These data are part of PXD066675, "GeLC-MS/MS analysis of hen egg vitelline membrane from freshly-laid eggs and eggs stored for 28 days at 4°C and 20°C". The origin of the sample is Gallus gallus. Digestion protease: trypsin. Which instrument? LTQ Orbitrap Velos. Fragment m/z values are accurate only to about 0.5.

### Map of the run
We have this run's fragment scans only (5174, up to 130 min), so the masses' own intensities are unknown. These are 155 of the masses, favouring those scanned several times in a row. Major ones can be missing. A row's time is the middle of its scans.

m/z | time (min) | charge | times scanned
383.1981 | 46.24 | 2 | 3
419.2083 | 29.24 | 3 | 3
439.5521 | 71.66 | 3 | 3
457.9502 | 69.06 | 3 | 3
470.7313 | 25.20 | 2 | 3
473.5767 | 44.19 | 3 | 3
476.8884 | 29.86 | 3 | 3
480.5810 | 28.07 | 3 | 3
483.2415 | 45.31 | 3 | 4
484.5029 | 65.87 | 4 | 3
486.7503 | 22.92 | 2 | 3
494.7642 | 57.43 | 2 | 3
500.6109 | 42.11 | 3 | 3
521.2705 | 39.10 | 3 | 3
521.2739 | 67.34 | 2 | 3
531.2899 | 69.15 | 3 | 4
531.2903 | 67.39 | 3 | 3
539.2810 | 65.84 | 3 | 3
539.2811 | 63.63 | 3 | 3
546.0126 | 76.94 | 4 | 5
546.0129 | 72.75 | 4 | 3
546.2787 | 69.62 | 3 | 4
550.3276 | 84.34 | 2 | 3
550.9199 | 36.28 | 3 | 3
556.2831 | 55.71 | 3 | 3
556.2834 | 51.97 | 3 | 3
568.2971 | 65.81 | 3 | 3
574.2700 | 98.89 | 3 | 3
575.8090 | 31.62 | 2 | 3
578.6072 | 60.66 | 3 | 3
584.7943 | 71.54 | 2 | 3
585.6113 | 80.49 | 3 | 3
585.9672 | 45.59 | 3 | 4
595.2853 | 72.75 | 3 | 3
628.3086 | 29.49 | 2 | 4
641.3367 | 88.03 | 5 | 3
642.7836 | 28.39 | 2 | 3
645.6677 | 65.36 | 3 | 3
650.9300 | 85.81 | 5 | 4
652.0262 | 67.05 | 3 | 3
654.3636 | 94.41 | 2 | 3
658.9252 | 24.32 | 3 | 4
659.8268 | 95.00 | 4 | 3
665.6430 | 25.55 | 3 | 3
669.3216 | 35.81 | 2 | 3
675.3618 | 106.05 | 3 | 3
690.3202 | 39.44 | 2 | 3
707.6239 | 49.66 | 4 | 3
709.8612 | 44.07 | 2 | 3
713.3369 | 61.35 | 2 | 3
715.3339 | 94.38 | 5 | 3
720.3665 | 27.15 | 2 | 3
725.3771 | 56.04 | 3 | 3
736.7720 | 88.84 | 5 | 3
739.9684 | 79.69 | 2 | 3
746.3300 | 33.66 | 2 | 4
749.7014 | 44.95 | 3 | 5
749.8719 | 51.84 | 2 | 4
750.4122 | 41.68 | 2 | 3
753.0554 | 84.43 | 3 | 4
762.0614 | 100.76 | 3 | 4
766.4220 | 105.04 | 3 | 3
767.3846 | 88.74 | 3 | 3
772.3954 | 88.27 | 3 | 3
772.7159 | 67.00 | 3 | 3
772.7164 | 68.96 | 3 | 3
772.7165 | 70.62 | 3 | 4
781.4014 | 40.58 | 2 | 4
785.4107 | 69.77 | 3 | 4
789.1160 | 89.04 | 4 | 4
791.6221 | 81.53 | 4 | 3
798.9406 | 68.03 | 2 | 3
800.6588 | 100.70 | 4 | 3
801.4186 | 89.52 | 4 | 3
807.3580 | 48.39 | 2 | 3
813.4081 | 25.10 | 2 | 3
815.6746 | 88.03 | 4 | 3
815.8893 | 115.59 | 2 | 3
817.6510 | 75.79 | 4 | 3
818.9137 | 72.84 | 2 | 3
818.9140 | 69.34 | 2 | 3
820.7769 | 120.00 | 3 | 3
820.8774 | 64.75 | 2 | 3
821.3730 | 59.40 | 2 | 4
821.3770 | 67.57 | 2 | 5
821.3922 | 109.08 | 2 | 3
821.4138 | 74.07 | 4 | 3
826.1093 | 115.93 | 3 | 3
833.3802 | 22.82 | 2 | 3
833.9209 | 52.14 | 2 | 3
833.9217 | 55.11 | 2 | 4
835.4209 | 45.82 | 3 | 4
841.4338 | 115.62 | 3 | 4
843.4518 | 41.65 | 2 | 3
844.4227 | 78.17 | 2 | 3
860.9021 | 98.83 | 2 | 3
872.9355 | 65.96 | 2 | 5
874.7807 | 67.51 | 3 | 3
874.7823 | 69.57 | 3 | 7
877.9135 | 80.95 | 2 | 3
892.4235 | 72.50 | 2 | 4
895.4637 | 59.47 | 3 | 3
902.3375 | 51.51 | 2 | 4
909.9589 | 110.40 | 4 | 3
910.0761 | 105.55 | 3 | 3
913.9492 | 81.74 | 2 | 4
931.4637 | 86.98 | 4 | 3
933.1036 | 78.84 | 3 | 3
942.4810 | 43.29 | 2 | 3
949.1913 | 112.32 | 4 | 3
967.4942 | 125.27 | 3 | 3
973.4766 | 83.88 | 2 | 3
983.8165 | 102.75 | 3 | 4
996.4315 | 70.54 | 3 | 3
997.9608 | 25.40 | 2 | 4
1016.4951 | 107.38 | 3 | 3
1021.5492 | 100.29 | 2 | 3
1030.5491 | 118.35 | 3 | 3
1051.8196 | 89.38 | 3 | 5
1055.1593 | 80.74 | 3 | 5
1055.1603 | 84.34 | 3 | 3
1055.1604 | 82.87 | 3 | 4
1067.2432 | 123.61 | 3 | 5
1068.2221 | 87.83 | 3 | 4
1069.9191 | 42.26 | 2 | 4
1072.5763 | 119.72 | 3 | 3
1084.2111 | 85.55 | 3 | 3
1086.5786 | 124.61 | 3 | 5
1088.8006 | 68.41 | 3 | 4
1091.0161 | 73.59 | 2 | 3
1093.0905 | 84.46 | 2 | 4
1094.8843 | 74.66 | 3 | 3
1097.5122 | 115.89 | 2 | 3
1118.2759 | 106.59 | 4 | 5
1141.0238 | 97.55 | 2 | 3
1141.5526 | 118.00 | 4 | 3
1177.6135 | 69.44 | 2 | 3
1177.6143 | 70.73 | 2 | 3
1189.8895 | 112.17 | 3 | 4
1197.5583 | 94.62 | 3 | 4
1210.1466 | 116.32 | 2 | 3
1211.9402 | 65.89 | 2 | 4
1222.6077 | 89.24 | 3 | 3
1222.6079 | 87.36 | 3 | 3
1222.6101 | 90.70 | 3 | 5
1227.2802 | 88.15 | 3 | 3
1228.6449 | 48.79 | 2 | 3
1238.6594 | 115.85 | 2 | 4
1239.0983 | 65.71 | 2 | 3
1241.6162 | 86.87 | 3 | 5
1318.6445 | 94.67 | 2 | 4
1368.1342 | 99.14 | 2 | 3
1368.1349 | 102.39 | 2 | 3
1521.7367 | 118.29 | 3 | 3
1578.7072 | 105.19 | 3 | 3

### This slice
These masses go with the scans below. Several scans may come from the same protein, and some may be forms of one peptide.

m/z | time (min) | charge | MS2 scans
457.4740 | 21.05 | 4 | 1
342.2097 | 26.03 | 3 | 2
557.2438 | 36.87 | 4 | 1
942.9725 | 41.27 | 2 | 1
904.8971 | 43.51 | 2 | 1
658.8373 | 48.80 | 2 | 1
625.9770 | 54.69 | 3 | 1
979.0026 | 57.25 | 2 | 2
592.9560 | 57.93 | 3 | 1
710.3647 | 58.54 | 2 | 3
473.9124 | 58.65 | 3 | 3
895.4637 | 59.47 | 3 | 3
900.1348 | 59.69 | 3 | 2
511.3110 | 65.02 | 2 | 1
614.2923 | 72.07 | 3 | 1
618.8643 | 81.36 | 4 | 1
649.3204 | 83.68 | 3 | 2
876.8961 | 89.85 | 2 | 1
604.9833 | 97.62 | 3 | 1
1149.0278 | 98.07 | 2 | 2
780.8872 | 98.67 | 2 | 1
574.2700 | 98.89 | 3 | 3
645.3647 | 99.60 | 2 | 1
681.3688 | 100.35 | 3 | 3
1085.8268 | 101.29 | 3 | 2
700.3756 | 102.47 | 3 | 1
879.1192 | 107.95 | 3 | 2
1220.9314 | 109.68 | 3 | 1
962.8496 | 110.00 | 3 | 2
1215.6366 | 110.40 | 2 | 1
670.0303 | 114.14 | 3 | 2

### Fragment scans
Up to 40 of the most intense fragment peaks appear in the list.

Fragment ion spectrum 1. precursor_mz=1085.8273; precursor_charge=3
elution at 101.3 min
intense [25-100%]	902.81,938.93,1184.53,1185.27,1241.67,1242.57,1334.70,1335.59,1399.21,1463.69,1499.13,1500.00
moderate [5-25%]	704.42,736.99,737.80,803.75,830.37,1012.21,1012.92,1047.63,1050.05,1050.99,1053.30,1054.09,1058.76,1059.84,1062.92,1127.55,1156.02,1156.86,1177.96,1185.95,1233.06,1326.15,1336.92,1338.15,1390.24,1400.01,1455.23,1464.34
Assignment: VC(cam)AEEWNGGETFGC(cam)SVREEGVVVAEESIR
ID confidence: 90%
Next best: none
Protein: Ig-like domain-containing protein (A0A8V0XEJ5)
Matched peaks: [(704.42, "y(6)"), (803.75, "y(7)"), (830.37, "y(15)^2"), (902.81, "y(8)"), (938.93, "y(17)^2"), (1012.21, "y(18)^2"), (1053.30, "y(28)^3"), (1058.76, "y(10)"), (1059.84, "y(10) isotope"), (1062.92, "y(19)^2"), (1156.02, "y(21)^2"), (1177.96, "b(21)^2"), (1184.53, "y(22)^2"), (1499.13, "y(27)^2")]

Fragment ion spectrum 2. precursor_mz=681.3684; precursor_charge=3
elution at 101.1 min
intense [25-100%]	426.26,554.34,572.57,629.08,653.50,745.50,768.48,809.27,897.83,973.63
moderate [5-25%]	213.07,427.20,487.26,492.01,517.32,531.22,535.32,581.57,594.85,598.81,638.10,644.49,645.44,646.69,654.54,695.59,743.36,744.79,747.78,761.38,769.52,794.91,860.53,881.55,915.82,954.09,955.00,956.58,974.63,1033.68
Assignment: LVYENQLISTIDVQPGPR
ID confidence: 99%
Next best: none
Protein: Zona pellucida glycoprotein 1 (ZP1, A0A8V0Z7G6)
Matched peaks: [(426.26, "y(4)"), (427.20, "y(4) isotope"), (487.26, "b(4)-H2O or b(8)^2"), (492.01, "y(9)^2"), (535.32, "y(10)^2"), (554.34, "y(5)"), (572.57, "b(10)-H2O^2"), (581.57, "b(10)^2"), (629.08, "b(11)-H2O^2"), (638.10, "b(11)^2"), (653.50, "y(6)"), (654.54, "y(6) isotope"), (695.59, "b(12)^2"), (768.48, "y(7)"), (809.27, "b(14)^2"), (860.53, "b(7)"), (881.55, "y(8)"), (915.82, "y(16)^2"), (973.63, "b(8)"), (974.63, "b(8) isotope")]

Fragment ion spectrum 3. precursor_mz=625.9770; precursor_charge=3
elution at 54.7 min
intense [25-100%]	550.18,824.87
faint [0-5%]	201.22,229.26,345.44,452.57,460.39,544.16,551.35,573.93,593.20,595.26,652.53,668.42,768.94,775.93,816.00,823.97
Assignment: VEPSQFGRDDTALN(deam)GIR
ID confidence: 80%
Next best: none
Protein: Vitelline membrane outer layer protein 1 (VMO1, P41366), if the peptide is right
Matched peaks: [(229.26, "b(2)"), (544.16, "y(15)-H2O^3"), (550.18, "y(15)^3"), (668.42, "y(12)^2"), (824.87, "y(15)^2")]

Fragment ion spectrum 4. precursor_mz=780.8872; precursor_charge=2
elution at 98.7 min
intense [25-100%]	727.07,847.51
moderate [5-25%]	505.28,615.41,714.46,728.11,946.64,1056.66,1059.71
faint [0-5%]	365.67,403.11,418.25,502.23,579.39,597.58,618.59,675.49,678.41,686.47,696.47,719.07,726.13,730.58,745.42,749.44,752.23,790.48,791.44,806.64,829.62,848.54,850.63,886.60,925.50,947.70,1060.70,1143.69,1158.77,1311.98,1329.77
Assignment: SDEAVLVGDGLSWGR
ID confidence: 99%
Next best: none
Protein: Vitelline membrane outer layer protein 1 (VMO1, P41366)
Matched peaks: [(418.25, "y(3)"), (502.23, "b(5)"), (505.28, "y(4)"), (597.58, "b(6)-H2O"), (615.41, "b(6)"), (675.49, "y(6)"), (696.47, "b(7)-H2O"), (714.46, "b(7)"), (790.48, "y(7)"), (791.44, "y(7) isotope"), (847.51, "y(8)"), (848.54, "y(8) isotope"), (925.50, "b(10)-H2O"), (946.64, "y(9)"), (947.70, "y(9) isotope"), (1056.66, "b(11)"), (1059.71, "y(10)"), (1060.70, "y(10) isotope"), (1143.69, "b(12)"), (1329.77, "b(13)")]

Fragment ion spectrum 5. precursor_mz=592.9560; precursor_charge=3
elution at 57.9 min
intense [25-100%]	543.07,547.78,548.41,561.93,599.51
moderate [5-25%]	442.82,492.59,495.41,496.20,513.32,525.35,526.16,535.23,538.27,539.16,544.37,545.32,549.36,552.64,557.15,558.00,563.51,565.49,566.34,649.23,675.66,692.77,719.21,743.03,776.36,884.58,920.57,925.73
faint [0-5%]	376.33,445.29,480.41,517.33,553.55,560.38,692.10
Assignment: EYTSVITVPNGGHW(diox)GK
ID confidence: 35%
Next best: none
Protein: Vitelline membrane outer layer protein 1 (VMO1, P41366), if the peptide is right
Matched peaks: [(442.82, "y(8)^2"), (492.59, "y(9)^2"), (543.07, "y(10)^2"), (552.64, "b(10)^2"), (599.51, "y(11)^2"), (649.23, "y(12)^2"), (692.77, "y(13)^2"), (743.03, "y(14)^2"), (776.36, "b(7)-H2O"), (884.58, "y(8)")]

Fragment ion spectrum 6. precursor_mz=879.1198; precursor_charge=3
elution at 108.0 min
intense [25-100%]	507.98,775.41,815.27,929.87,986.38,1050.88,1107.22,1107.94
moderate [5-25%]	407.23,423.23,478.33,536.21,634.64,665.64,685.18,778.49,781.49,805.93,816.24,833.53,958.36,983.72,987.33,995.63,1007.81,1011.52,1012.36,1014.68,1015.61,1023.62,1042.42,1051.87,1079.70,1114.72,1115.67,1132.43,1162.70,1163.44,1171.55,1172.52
Assignment: FFQLEINDPYTGPVPLDDKLASR
ID confidence: 90%
Next best: none
Protein: Long intergenic non-protein coding RNA 954 (LINC00954, A0A8V0XAA5)
Matched peaks: [(423.23, "b(3)"), (507.98, "y(9)^2"), (536.21, "b(4)"), (634.64, "y(12)^2"), (665.64, "b(5)"), (685.18, "y(13)^2 or b(11)^2"), (778.49, "b(6)"), (781.49, "y(21)^3"), (805.93, "y(15)-H2O^2"), (815.27, "y(15)^2"), (929.87, "y(17)^2"), (986.38, "y(18)^2"), (1007.81, "b(8)"), (1014.68, "y(9)"), (1015.61, "y(9) isotope"), (1050.88, "y(19)^2"), (1107.22, "y(20)^2"), (1171.55, "y(21)^2")]

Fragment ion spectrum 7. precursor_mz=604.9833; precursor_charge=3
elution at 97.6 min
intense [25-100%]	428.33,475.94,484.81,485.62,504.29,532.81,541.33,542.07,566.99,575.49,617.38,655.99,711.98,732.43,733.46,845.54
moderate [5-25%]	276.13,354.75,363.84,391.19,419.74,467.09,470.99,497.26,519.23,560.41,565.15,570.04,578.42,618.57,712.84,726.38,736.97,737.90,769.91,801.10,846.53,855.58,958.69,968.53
Assignment: DPQRTQELLDILDEK
ID confidence: 99%
Next best: none
Protein: Alpha-2-macroglobulin like 1 (A2ML1, A0A8V0ZQ48)
Matched peaks: [(276.13, "y(2)"), (363.84, "b(6)^2"), (391.19, "y(3)"), (428.33, "b(7)^2"), (470.99, "y(8)-H2O^2"), (475.94, "b(8)-H2O^2"), (484.81, "b(8)^2"), (497.26, "b(4)"), (504.29, "y(4)"), (541.33, "b(9)^2"), (566.99, "y(14)^3"), (617.38, "y(5)"), (618.57, "y(5) isotope"), (711.98, "b(12)^2"), (726.38, "b(6)"), (732.43, "y(6)"), (733.46, "y(6) isotope"), (736.97, "y(12)^2"), (801.10, "y(13)^2"), (845.54, "y(7)"), (846.53, "y(7) isotope"), (855.58, "b(7)"), (958.69, "y(8)"), (968.53, "b(8)")]

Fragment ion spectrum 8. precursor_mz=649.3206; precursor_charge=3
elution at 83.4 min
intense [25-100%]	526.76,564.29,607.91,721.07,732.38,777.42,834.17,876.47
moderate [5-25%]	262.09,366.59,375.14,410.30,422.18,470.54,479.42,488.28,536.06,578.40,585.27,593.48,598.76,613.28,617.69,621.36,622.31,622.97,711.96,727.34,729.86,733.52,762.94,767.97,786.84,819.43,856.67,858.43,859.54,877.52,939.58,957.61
Assignment: TC(cam)LLPAAETLGSPGGVSC(cam)R
ID confidence: 99%
Next best: none
Protein: WAP four-disulfide core domain 2 (WFDC2, A0A8V0YTD7)
Matched peaks: [(262.09, "b(2)"), (375.14, "b(3)"), (410.30, "y(8)^2"), (422.18, "y(3)"), (479.42, "b(9)^2"), (488.28, "b(4)"), (526.76, "b(10)-H2O^2"), (536.06, "b(10)^2"), (564.29, "b(11)^2"), (578.40, "y(5)"), (585.27, "b(5)"), (607.91, "b(12)^2"), (721.07, "y(15)-H2O^2"), (727.34, "b(7)"), (729.86, "y(15)^2"), (732.38, "y(7)"), (733.52, "y(7) isotope"), (762.94, "b(16)^2"), (777.42, "y(16)-H2O^2"), (786.84, "y(16)^2"), (819.43, "y(8)"), (834.17, "y(17)-H2O^2"), (858.43, "y(9)-H2O"), (859.54, "y(9)-H2O isotope"), (876.47, "y(9)"), (877.52, "y(9) isotope"), (957.61, "b(9)")]

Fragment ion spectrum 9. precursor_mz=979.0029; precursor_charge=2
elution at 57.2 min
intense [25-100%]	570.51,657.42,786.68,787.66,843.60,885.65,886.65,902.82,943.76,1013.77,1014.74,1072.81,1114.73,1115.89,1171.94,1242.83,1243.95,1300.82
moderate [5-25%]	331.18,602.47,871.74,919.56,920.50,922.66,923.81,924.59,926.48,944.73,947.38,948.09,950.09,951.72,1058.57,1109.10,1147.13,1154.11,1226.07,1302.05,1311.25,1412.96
Assignment: C(pyrocam)KIC(cam)GLQTKVESPQGLR
ID confidence: 70%
Next best: none
Protein: Vitelline membrane outer layer protein 1 (VMO1, P41366), if the peptide is right
Matched peaks: [(570.51, "y(5)"), (602.47, "b(5)"), (657.42, "y(6)"), (786.68, "y(7)"), (787.66, "y(7) isotope"), (843.60, "b(7)"), (885.65, "y(8)"), (886.65, "y(8) isotope"), (926.48, "b(8)-H2O"), (1013.77, "y(9)"), (1014.74, "y(9) isotope"), (1072.81, "b(9)"), (1114.73, "y(10)"), (1115.89, "y(10) isotope"), (1171.94, "b(10)"), (1242.83, "y(11)"), (1243.95, "y(11) isotope"), (1300.82, "b(11)"), (1412.96, "y(13)")]

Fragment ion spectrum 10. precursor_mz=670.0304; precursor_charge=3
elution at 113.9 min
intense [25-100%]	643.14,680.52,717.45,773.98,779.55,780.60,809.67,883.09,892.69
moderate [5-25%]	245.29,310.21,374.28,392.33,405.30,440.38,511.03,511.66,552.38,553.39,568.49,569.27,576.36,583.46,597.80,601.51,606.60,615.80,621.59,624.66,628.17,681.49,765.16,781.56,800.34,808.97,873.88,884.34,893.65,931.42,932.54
Assignment: M(ox)PFALTPVDKLVQFMVR
ID confidence: 99%
Next best: none
Protein: Uromodulin (UMOD, A0A8V0ZX78)
Matched peaks: [(245.29, "b(2)"), (374.28, "b(3)-H2O"), (392.33, "b(3)"), (405.30, "y(3)"), (511.03, "y(8)^2"), (552.38, "y(4)"), (568.49, "y(9)^2"), (576.36, "b(5)"), (606.60, "b(11)-H2O^2"), (680.52, "y(5)"), (681.49, "y(5) isotope"), (779.55, "y(6)"), (780.60, "y(6) isotope"), (808.97, "y(14)^2"), (892.69, "y(7)"), (893.65, "y(7) isotope"), (931.42, "y(16)^2")]

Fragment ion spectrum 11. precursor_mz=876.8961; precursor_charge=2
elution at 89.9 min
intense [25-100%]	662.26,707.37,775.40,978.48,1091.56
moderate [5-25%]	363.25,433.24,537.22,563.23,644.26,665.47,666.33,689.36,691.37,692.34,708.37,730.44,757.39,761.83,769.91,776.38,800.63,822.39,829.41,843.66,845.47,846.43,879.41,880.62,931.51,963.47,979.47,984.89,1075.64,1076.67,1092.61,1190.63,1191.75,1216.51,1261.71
Assignment: C(cam)SDEAVLVGDGLSW(diox)GR
ID confidence: 85%
Next best: none
Protein: Vitelline membrane outer layer protein 1 (VMO1, P41366)
Matched peaks: [(363.25, "b(3)"), (433.24, "y(3)-NH3"), (537.22, "y(4)"), (563.23, "b(5)"), (644.26, "b(6)-H2O"), (662.26, "b(6)"), (689.36, "y(6)-H2O"), (707.37, "y(6)"), (708.37, "y(6) isotope"), (757.39, "b(7)-H2O"), (775.40, "b(7)"), (776.38, "b(7) isotope"), (822.39, "y(7)"), (879.41, "y(8)"), (931.51, "b(9)"), (978.48, "y(9)"), (979.47, "y(9) isotope"), (1091.56, "y(10)"), (1092.61, "y(10) isotope"), (1190.63, "y(11)"), (1191.75, "y(11) isotope"), (1216.51, "b(12)"), (1261.71, "y(12)")]

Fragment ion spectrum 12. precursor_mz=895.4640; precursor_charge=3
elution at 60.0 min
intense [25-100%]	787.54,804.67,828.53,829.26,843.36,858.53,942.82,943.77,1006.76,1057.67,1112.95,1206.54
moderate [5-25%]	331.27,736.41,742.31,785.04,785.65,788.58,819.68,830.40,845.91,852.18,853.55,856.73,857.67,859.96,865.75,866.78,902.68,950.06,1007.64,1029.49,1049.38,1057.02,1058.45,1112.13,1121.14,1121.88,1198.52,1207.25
Assignment: IC(cam)GLQTKVESPQGLRDDTALNNVR
ID confidence: 90%
Next best: none
Protein: Vitelline membrane outer layer protein 1 (VMO1, P41366)
Matched peaks: [(331.27, "b(3)"), (736.41, "y(13)^2"), (785.04, "y(14)^2"), (787.54, "y(7)"), (788.58, "y(7) isotope"), (804.67, "y(22)^3 or b(22)^3"), (828.53, "y(15)^2"), (902.68, "y(8)"), (942.82, "y(17)^2"), (1006.76, "y(18)^2"), (1029.49, "b(9)"), (1057.02, "y(19)^2"), (1112.13, "y(20)-H2O^2"), (1121.14, "y(20)^2"), (1206.54, "y(22)^2 or b(22)^2")]

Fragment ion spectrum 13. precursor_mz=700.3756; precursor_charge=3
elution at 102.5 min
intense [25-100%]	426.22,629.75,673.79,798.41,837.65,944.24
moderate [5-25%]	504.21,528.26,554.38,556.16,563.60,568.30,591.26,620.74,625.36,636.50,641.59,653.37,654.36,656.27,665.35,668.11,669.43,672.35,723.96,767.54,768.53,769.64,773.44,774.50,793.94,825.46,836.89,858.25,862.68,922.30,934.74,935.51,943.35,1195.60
Assignment: LVYENQLISTID(cam)VQPGPR
ID confidence: 40%
Next best: LVYE(cam)NQLISTIDVQPGPR [20%]; (cam)-LVYENQLISTIDVQPGPR [10%]
The peaks do not settle the modification site.
Protein: Zona pellucida glycoprotein 1 (ZP1, A0A8V0Z7G6), if the peptide is right
Matched peaks (best match): [(426.22, "y(4)"), (554.38, "y(5)"), (620.74, "y(11)^2"), (653.37, "y(6)"), (723.96, "b(12)^2"), (773.44, "b(13)^2"), (798.41, "y(14)^2"), (825.46, "y(7)"), (837.65, "b(14)^2"), (862.68, "y(15)^2"), (944.24, "y(16)^2")]

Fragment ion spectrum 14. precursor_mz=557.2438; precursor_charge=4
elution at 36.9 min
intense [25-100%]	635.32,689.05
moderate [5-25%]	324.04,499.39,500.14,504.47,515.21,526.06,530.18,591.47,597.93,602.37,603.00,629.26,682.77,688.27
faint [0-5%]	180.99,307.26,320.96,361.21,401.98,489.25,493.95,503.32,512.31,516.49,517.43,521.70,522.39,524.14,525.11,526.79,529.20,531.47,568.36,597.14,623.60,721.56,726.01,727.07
Assignment: YC(cam)LSDHSC(cam)PGAEKC(cam)C(cam)LLR
ID confidence: 99%
Next best: none
Protein: WAP four-disulfide core domain 2 (WFDC2, A0A8V0YTD7)
Matched peaks: [(324.04, "b(2)"), (524.14, "b(4)"), (530.18, "y(13)^3"), (602.37, "y(10)^2"), (635.32, "y(16)^3"), (688.27, "y(17)^3"), (726.01, "y(12)^2")]

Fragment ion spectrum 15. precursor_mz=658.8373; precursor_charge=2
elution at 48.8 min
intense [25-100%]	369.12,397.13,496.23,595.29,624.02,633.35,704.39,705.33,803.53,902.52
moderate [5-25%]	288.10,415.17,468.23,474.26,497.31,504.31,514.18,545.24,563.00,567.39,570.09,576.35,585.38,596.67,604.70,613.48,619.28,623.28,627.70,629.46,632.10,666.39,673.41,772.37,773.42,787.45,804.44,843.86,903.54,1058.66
Compared with scan 1, the neutral mass is about 1938.80 Da lighter. Recurring here: that scan's y(6), y(7), y(8) and y(10).
Assignment: EEGVVVAEESIR
ID confidence: 99%
Next best: none
Protein: Ig-like domain-containing protein (A0A8V0XEJ5)
Matched peaks: [(397.13, "b(4)-H2O"), (415.17, "b(4)"), (496.23, "b(5)-H2O"), (497.31, "b(5)-H2O isotope"), (504.31, "y(4)"), (514.18, "b(5)"), (595.29, "b(6)-H2O"), (613.48, "b(6)"), (633.35, "y(5)"), (666.39, "b(7)-H2O"), (704.39, "y(6)"), (705.33, "y(6) isotope"), (803.53, "y(7)"), (804.44, "y(7) isotope"), (902.52, "y(8)"), (903.54, "y(8) isotope"), (1058.66, "y(10)")]

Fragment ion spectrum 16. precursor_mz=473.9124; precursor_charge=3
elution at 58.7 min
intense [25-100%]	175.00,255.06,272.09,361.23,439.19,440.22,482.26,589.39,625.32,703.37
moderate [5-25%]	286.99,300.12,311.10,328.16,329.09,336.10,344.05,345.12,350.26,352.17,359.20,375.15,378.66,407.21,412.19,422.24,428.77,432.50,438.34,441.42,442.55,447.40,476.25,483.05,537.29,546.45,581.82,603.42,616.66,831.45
Assignment: GLSAQPYNLDSVR
ID confidence: 99%
Next best: none
Protein: Zona pellucida glycoprotein 1 (ZP1, A0A8V0Z7G6)
Matched peaks: [(175.00, "y(1)"), (311.10, "b(4)-H2O"), (350.26, "b(7)-H2O^2"), (352.17, "y(6)^2"), (359.20, "b(7)^2"), (361.23, "y(3)"), (407.21, "b(8)-H2O^2"), (439.19, "b(5)-H2O"), (476.25, "y(4)"), (482.26, "y(8)^2"), (537.29, "y(9)-H2O^2 or b(6)-NH3"), (546.45, "y(9)^2"), (581.82, "y(10)^2"), (589.39, "y(5)"), (625.32, "y(11)^2"), (703.37, "y(6)"), (831.45, "b(8)")]

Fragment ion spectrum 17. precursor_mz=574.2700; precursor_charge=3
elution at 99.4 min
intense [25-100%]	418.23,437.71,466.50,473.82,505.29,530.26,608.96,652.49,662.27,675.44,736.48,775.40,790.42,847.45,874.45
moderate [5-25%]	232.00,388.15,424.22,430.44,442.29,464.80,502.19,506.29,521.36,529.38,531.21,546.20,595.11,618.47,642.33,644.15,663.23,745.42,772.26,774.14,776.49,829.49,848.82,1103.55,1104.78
Relative to scan 11, the neutral mass is about 31.99 Da lighter. Shared peaks include scan 11's b(6) and b(7). Moved by the same mass: that scan's y(4) to 505.29, y(6) to 675.44, y(7) to 790.42, y(8) to 847.45.
Assignment: C(cam)SDEAVLVGDGLSWGR
ID confidence: 99%
Next best: none
Protein: Vitelline membrane outer layer protein 1 (VMO1, P41366)
Matched peaks: [(418.23, "y(3)"), (424.22, "y(8)^2"), (437.71, "b(8)^2"), (464.80, "y(9)-H2O^2"), (466.50, "b(9)^2"), (473.82, "y(9)^2"), (505.29, "y(4)"), (506.29, "y(4) isotope"), (521.36, "y(10)-H2O^2"), (530.26, "y(10)^2"), (546.20, "b(5)-NH3"), (608.96, "b(12)^2"), (618.47, "y(5)"), (652.49, "b(13)^2"), (662.27, "b(6)"), (663.23, "b(6) isotope"), (675.44, "y(6)"), (736.48, "b(14)-H2O^2"), (745.42, "b(14)^2"), (774.14, "b(15)^2"), (775.40, "b(7)"), (776.49, "b(7) isotope"), (790.42, "y(7)"), (847.45, "y(8)"), (874.45, "b(8)"), (1103.55, "b(11)")]

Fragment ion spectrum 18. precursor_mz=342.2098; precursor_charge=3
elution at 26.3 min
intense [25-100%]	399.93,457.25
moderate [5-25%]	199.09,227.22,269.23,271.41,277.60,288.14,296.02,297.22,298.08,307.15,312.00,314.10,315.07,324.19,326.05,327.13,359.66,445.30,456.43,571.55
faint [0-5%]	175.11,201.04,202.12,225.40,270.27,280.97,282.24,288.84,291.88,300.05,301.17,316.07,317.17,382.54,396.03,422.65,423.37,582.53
Assignment: no confident match

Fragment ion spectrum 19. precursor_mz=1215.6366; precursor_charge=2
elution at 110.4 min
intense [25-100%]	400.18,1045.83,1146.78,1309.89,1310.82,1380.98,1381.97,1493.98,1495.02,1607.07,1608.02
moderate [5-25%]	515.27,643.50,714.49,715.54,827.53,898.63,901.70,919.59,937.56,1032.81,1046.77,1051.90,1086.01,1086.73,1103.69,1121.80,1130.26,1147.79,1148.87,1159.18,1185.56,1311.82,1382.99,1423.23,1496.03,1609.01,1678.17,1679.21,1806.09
Assignment: ATSTYTQALLAYTFALAKDPQR
ID confidence: 99%
Next best: none
Protein: Alpha-2-macroglobulin like 1 (A2ML1, A0A8V0ZQ48)
Matched peaks: [(400.18, "y(3)"), (515.27, "y(4)"), (643.50, "y(5)"), (714.49, "y(6)"), (715.54, "y(6) isotope"), (827.53, "y(7)"), (898.63, "y(8)"), (919.59, "b(9)-H2O"), (937.56, "b(9)"), (1032.81, "b(10)-H2O"), (1045.83, "y(9)"), (1046.77, "y(9) isotope"), (1086.01, "y(19)^2"), (1103.69, "b(11)-H2O"), (1121.80, "b(11)"), (1146.78, "y(10)"), (1147.79, "y(10) isotope"), (1309.89, "y(11)"), (1310.82, "y(11) isotope"), (1380.98, "y(12)"), (1381.97, "y(12) isotope"), (1493.98, "y(13)"), (1495.02, "y(13) isotope"), (1607.07, "y(14)"), (1608.02, "y(14) isotope"), (1678.17, "y(15)"), (1679.21, "y(15) isotope"), (1806.09, "y(16)")]

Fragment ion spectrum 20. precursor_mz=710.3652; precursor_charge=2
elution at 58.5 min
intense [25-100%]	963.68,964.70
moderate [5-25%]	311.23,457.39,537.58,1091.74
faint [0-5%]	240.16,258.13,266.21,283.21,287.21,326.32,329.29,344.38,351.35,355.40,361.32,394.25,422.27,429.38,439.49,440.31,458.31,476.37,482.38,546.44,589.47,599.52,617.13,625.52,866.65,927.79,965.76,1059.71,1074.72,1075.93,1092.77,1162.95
Same neutral mass as scan 16, in a different charge state and at about the same time. Shared peaks include that scan's y(3), y(4), y(5), y(8)^2, y(9)^2 and y(11)^2.
Assignment: GLSAQPYNLDSVR
ID confidence: 99%
Next best: none
Protein: Zona pellucida glycoprotein 1 (ZP1, A0A8V0Z7G6)
Matched peaks: [(240.16, "b(3)-H2O"), (311.23, "b(4)-H2O"), (329.29, "b(4)"), (361.32, "y(3)"), (429.38, "a(5)"), (439.49, "b(5)-H2O"), (457.39, "b(5)"), (476.37, "y(4)"), (482.38, "y(8)^2"), (546.44, "y(9)^2"), (589.47, "y(5)"), (625.52, "y(11)^2"), (866.65, "y(7)"), (963.68, "y(8)"), (964.70, "y(8) isotope"), (1059.71, "b(10)"), (1074.72, "y(9)-NH3"), (1091.74, "y(9)"), (1092.77, "y(9) isotope")]

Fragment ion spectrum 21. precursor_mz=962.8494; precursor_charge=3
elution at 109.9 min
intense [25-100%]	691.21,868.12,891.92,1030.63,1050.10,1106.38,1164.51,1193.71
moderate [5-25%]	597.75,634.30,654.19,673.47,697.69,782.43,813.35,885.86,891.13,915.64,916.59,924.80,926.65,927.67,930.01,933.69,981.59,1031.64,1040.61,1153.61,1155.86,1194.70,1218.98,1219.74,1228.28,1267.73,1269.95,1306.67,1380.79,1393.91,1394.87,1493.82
Assignment: VDAFQDLHNLNLLSLYDNKLQTIAK
ID confidence: 99%
Next best: none
Protein: Slit homolog 2 protein (SLIT2, A0A8V0YDQ7)
Matched peaks: [(634.30, "b(11)^2"), (673.47, "y(6)"), (691.21, "b(12)^2"), (697.69, "y(12)^2"), (891.92, "y(23)^3"), (915.64, "y(8)"), (930.01, "y(24)^3"), (1030.63, "y(9)"), (1031.64, "y(9) isotope"), (1040.61, "b(9) or y(18)-H2O^2"), (1106.38, "y(19)^2"), (1153.61, "b(10)"), (1164.51, "b(20)^2"), (1193.71, "y(10)"), (1194.70, "y(10) isotope"), (1267.73, "b(11)"), (1269.95, "b(22)-H2O^2"), (1306.67, "y(11)"), (1380.79, "b(12)"), (1393.91, "y(12)"), (1394.87, "y(12) isotope"), (1493.82, "b(13)")]

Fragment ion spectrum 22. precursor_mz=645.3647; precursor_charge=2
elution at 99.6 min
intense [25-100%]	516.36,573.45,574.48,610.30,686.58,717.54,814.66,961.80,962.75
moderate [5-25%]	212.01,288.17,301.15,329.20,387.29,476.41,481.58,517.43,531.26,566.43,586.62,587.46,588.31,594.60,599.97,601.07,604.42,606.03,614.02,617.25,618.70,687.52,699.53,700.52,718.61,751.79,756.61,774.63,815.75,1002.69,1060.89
Assignment: ASAVFQLGEVLR
ID confidence: 99%
Next best: none
Protein: Zona pellucida sperm-binding protein 3 (A0A8V0ZJ05)
Matched peaks: [(288.17, "y(2)"), (329.20, "b(4)"), (387.29, "y(3)"), (476.41, "b(5)"), (481.58, "y(8)^2"), (516.36, "y(4)"), (517.43, "y(4) isotope"), (531.26, "y(9)^2"), (566.43, "y(10)^2"), (573.45, "y(5)"), (574.48, "y(5) isotope"), (587.46, "b(6)-NH3"), (604.42, "b(6)"), (610.30, "y(11)^2"), (686.58, "y(6)"), (687.52, "y(6) isotope"), (699.53, "b(7)-H2O"), (717.54, "b(7)"), (718.61, "b(7) isotope"), (756.61, "b(8)-H2O"), (774.63, "b(8)"), (814.66, "y(7)"), (815.75, "y(7) isotope"), (961.80, "y(8)"), (962.75, "y(8) isotope"), (1002.69, "b(10)"), (1060.89, "y(9)")]

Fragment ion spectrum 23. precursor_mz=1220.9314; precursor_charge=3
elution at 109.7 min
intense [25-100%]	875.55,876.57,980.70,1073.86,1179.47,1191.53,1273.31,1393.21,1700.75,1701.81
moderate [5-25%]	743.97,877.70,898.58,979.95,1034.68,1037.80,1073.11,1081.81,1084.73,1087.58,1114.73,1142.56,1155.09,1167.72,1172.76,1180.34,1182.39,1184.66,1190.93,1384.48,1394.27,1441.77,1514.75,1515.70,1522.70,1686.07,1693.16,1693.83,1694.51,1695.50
Assignment: IATDESYSSYYPDADYPLVKVLRDPIYVEVR plus an aluminium ion in place of three protons (+23.958 Da), site not determined
ID confidence: 40%
Next best: none
Protein: Zona pellucida glycoprotein 1 (ZP1, A0A8V0Z7G6), if the peptide is right
Matched peaks: [(743.97, "y(12)^2"), (875.55, "y(7)"), (876.57, "y(7) isotope"), (898.58, "y(15)^2"), (979.95, "y(16)^2"), (1037.80, "y(17)^2"), (1073.11, "y(18)^2"), (1142.56, "y(19)^2"), (1191.53, "y(20)^2"), (1522.70, "y(25)^2"), (1694.51, "b(29)^2")]

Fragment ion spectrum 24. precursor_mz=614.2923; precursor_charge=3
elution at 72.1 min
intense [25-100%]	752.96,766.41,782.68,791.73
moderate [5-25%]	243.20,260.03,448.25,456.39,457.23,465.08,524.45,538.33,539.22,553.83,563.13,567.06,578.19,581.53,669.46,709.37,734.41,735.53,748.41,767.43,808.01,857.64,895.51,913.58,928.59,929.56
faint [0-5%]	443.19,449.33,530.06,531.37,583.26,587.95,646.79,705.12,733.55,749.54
Assignment: VC(cam)PK(cam)PFAAFGTC(cam)SWR
ID confidence: 35%
Next best: none
Protein: Gallinacin-11 (GAL11, Q6IV20), if the peptide is right
Matched peaks: [(260.03, "b(2)"), (448.25, "y(3)"), (449.33, "y(3) isotope"), (457.23, "y(7)^2"), (465.08, "b(8)^2"), (524.45, "b(4)-H2O"), (538.33, "b(9)^2"), (567.06, "b(10)^2"), (709.37, "y(5)"), (748.41, "y(6)-H2O"), (749.54, "y(6)-H2O isotope"), (766.41, "y(6)"), (767.43, "y(6) isotope"), (782.68, "y(13)-H2O^2"), (791.73, "y(13)^2"), (857.64, "b(7)"), (895.51, "y(7)-H2O"), (913.58, "y(7)"), (928.59, "b(8)"), (929.56, "b(8) isotope")]

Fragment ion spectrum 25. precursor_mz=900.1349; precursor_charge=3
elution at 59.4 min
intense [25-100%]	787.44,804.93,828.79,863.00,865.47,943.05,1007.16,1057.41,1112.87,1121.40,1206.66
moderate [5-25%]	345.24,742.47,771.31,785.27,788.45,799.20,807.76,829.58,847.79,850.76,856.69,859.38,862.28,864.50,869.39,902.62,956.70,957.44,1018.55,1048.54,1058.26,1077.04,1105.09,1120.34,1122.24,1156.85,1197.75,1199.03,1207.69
Assignment: IC(pam)GLQTKVESPQGLRDDTALNNVR
ID confidence: 35%
Next best: none
Protein: Vitelline membrane outer layer protein 1 (VMO1, P41366), if the peptide is right
Matched peaks: [(345.24, "b(3)"), (771.31, "b(21)^3"), (785.27, "y(14)^2"), (787.44, "y(7)"), (788.45, "y(7) isotope"), (804.93, "y(22)^3"), (828.79, "y(15)^2"), (902.62, "y(8)"), (956.70, "b(17)^2"), (1057.41, "y(19)^2"), (1121.40, "y(20)^2")]

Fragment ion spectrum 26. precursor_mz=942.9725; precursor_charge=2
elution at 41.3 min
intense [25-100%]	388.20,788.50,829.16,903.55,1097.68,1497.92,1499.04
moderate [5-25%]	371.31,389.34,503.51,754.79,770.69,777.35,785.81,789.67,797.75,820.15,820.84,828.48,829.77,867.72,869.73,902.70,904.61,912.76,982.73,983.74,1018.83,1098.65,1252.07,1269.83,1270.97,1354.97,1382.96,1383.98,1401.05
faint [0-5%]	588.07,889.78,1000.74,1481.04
Assignment: VESPQGLRDDTALN(deam)NVR
ID confidence: 99%
Next best: none
Protein: Vitelline membrane outer layer protein 1 (VMO1, P41366)
Matched peaks: [(371.31, "y(3)-NH3"), (388.20, "y(3)"), (389.34, "y(3) isotope"), (503.51, "y(4)"), (588.07, "y(10)^2"), (770.69, "y(7)-H2O"), (785.81, "y(14)^2"), (788.50, "y(7)"), (789.67, "y(7) isotope"), (820.15, "y(15)-H2O^2"), (829.16, "y(15)^2"), (867.72, "b(8)"), (903.55, "y(8)"), (904.61, "y(8) isotope"), (982.73, "b(9)"), (983.74, "b(9) isotope"), (1000.74, "y(9)-H2O"), (1018.83, "y(9)"), (1097.68, "b(10)"), (1098.65, "b(10) isotope"), (1269.83, "b(12)"), (1354.97, "a(13)"), (1382.96, "b(13)"), (1383.98, "b(13) isotope"), (1481.04, "b(14)-NH3"), (1497.92, "b(14)"), (1499.04, "b(14) isotope")]

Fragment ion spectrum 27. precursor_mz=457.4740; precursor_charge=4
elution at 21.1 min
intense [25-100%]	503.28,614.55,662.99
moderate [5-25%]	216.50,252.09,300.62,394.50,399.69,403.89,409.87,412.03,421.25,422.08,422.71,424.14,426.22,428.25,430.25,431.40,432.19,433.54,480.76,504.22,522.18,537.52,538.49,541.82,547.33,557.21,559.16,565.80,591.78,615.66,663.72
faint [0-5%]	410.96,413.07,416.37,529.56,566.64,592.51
Assignment: RQM(ox)APPGLVQSSC(cam)HSR
ID confidence: 99%
Next best: none
Protein: Long intergenic non-protein coding RNA 954 (LINC00954, A0A8V0XAA5)
Matched peaks: [(216.50, "b(3)^2"), (300.62, "b(5)^2"), (409.87, "y(11)^3"), (480.76, "y(8)^2"), (503.28, "b(4)"), (504.22, "b(4) isotope"), (537.52, "y(9)^2"), (559.16, "y(4)"), (565.80, "y(10)^2"), (614.55, "y(11)^2"), (662.99, "y(12)^2")]

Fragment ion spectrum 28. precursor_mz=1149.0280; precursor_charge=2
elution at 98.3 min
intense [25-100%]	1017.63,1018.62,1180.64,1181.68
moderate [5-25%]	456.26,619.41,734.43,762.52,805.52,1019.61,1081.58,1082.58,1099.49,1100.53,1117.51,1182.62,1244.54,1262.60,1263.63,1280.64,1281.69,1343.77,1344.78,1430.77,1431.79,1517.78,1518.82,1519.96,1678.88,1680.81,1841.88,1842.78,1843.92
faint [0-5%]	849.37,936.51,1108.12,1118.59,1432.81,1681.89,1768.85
Assignment: IATDESYSSYYPDADYPLVK
ID confidence: 99%
Next best: none
Protein: Zona pellucida glycoprotein 1 (ZP1, A0A8V0Z7G6)
Matched peaks: [(456.26, "y(4)"), (619.41, "y(5)"), (734.43, "y(6)"), (762.52, "b(7)-H2O"), (805.52, "y(7)"), (849.37, "b(8)-H2O"), (936.51, "b(9)-H2O"), (1017.63, "y(9)"), (1018.62, "y(9) isotope"), (1099.49, "b(10)-H2O"), (1117.51, "b(10)"), (1118.59, "b(10) isotope"), (1180.64, "y(10)"), (1181.68, "y(10) isotope"), (1262.60, "b(11)-H2O"), (1263.63, "b(11)-H2O isotope"), (1280.64, "b(11)"), (1281.69, "b(11) isotope"), (1343.77, "y(11)"), (1344.78, "y(11) isotope"), (1430.77, "y(12)"), (1517.78, "y(13)"), (1518.82, "y(13) isotope"), (1678.88, "b(15)"), (1680.81, "y(14)"), (1681.89, "y(14) isotope"), (1841.88, "b(16)"), (1842.78, "b(16) isotope")]

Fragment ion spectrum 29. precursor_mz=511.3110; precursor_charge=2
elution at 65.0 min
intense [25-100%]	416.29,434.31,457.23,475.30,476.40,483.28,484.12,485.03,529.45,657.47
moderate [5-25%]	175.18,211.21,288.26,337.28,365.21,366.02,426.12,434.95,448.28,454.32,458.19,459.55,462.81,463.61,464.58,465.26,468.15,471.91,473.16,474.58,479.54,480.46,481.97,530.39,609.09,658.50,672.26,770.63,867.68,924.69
Assignment: PGPLQLQLR
ID confidence: 99%
Next best: none
Protein: Zona pellucida glycoprotein 1 (ZP1, A0A8V0Z7G6)
Matched peaks: [(175.18, "y(1)"), (288.26, "y(2)"), (337.28, "a(4)"), (365.21, "b(4)"), (416.29, "y(3)"), (434.31, "y(7)^2"), (462.81, "y(8)^2"), (475.30, "b(5)-H2O"), (476.40, "b(5)-NH3"), (529.45, "y(4)"), (530.39, "y(4) isotope"), (657.47, "y(5)"), (658.50, "y(5) isotope"), (770.63, "y(6)"), (867.68, "y(7)"), (924.69, "y(8)")]

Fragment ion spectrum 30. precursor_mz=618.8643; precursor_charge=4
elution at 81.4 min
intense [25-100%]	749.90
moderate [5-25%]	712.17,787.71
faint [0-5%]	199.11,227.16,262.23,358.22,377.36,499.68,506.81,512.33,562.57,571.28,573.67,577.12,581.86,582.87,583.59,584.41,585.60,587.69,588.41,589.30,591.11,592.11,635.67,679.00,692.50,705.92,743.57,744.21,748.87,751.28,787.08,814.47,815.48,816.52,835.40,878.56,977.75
Assignment: LLLVRPEGVLIEKAHSSILC(cam)PK
ID confidence: 99%
Next best: none
Protein: Alpha-2-macroglobulin like 1 (A2ML1, A0A8V0ZQ48)
Matched peaks: [(199.11, "a(2)"), (679.00, "y(18)^3"), (692.50, "b(6)"), (712.17, "y(19)^3"), (748.87, "y(13)^2"), (749.90, "y(20)^3")]

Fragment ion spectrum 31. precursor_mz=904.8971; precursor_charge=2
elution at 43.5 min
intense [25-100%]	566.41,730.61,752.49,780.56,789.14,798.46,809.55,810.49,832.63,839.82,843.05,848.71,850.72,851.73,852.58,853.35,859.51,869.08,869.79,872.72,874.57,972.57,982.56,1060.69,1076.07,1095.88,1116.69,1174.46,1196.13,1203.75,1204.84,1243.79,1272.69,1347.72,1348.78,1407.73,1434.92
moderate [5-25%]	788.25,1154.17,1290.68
Assignment: ITC(cam)SGSSGSYGWYQQK
ID confidence: 99%
Next best: none
Protein: Ig-like domain-containing protein (A0A8V0ZVP0)
Matched peaks: [(566.41, "y(4)"), (752.49, "y(5)"), (809.55, "y(6)"), (848.71, "y(15)^2"), (972.57, "y(7)"), (982.56, "b(10)-H2O"), (1116.69, "y(9)"), (1203.75, "y(10)"), (1243.79, "b(12)"), (1290.68, "y(11)"), (1347.72, "y(12)"), (1348.78, "y(12) isotope"), (1434.92, "y(13)")]

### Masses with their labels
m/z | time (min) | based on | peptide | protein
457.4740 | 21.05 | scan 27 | RQM(ox)APPGLVQSSC(cam)HSR | Long intergenic non-protein coding RNA 954 (A0A8V0XAA5)
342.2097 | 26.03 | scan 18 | unlabelled | -
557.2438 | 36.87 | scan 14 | YC(cam)LSDHSC(cam)PGAEKC(cam)C(cam)LLR | WFDC2
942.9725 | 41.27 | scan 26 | VESPQGLRDDTALN(deam)NVR | VMO1
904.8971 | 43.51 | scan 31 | ITC(cam)SGSSGSYGWYQQK | Ig-like domain-containing protein (A0A8V0ZVP0)
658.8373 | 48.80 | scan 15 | EEGVVVAEESIR | Ig-like domain-containing protein (A0A8V0XEJ5)
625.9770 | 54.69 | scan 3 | VEPSQFGRDDTALN(deam)GIR (uncertain) | VMO1, if the peptide is right
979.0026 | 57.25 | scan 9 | C(pyrocam)KIC(cam)GLQTKVESPQGLR (uncertain) | VMO1, if the peptide is right
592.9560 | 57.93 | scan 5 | EYTSVITVPNGGHW(diox)GK (only a guess) | VMO1, if the peptide is right
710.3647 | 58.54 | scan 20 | GLSAQPYNLDSVR | ZP1
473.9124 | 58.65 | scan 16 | GLSAQPYNLDSVR | ZP1
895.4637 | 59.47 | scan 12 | IC(cam)GLQTKVESPQGLRDDTALNNVR | VMO1
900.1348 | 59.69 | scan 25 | IC(pam)GLQTKVESPQGLRDDTALNNVR (only a guess) | VMO1, if the peptide is right
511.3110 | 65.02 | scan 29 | PGPLQLQLR | ZP1
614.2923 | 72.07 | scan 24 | VC(cam)PK(cam)PFAAFGTC(cam)SWR (only a guess) | GAL11, if the peptide is right
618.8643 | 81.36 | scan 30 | LLLVRPEGVLIEKAHSSILC(cam)PK | A2ML1
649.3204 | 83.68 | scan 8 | TC(cam)LLPAAETLGSPGGVSC(cam)R | WFDC2
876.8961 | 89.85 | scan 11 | C(cam)SDEAVLVGDGLSW(diox)GR | VMO1
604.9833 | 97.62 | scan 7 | DPQRTQELLDILDEK | A2ML1
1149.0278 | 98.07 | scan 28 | IATDESYSSYYPDADYPLVK | ZP1
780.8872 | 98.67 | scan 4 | SDEAVLVGDGLSWGR | VMO1
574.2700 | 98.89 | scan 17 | C(cam)SDEAVLVGDGLSWGR | VMO1
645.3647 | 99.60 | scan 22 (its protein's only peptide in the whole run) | ASAVFQLGEVLR | Zona pellucida sperm-binding protein 3 (A0A8V0ZJ05) (rests on one peptide)
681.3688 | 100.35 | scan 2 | LVYENQLISTIDVQPGPR | ZP1
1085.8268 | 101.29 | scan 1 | VC(cam)AEEWNGGETFGC(cam)SVREEGVVVAEESIR | Ig-like domain-containing protein (A0A8V0XEJ5)
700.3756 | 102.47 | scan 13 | LVYENQLISTID(cam)VQPGPR (only a guess) | ZP1, if the peptide is right
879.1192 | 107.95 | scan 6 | FFQLEINDPYTGPVPLDDKLASR | Long intergenic non-protein coding RNA 954 (A0A8V0XAA5)
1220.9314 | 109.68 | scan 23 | IATDESYSSYYPDADYPLVKVLRDPIYVEVR plus an aluminium ion in place of three protons (+23.958 Da), site not determined (only a guess) | ZP1, if the peptide is right
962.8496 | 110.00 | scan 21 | VDAFQDLHNLNLLSLYDNKLQTIAK | SLIT2
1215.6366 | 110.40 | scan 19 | ATSTYTQALLAYTFALAKDPQR | A2ML1
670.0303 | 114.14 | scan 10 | M(ox)PFALTPVDKLVQFMVR | UMOD

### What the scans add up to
- Scans 1 and 15: 2 peptides of Ig-like domain-containing protein (A0A8V0XEJ5). These scans cover residues 187-215 of its 275 residues.
- Scans 2, 16, 20, 28 and 29: 4 peptides of Zona pellucida glycoprotein 1 (ZP1, A0A8V0Z7G6). These scans cover residues 705-717, 755-772 and 813-841 of its 1100 residues. Scans 13 and 23 may belong here too.
- Scans 4, 11, 12, 17 and 26: 4 peptides of Vitelline membrane outer layer protein 1 (VMO1, P41366). These scans cover residues 130-145 and 155-178 of its 183 residues. Scans 3, 5, 9 and 25 may belong here too.
- Scans 6 and 27: 2 peptides of Long intergenic non-protein coding RNA 954 (LINC00954, A0A8V0XAA5). These scans cover residues 21-36 and 51-73 of its 911 residues.
- Scans 7, 19 and 30: 3 peptides of Alpha-2-macroglobulin like 1 (A2ML1, A0A8V0ZQ48). These scans cover residues 474-495 and 706-738 of its 1028 residues.
- Scans 8 and 14: 2 peptides of WAP four-disulfide core domain 2 (WFDC2, A0A8V0YTD7). These scans cover residues 76-93 and 97-115 of its 282 residues.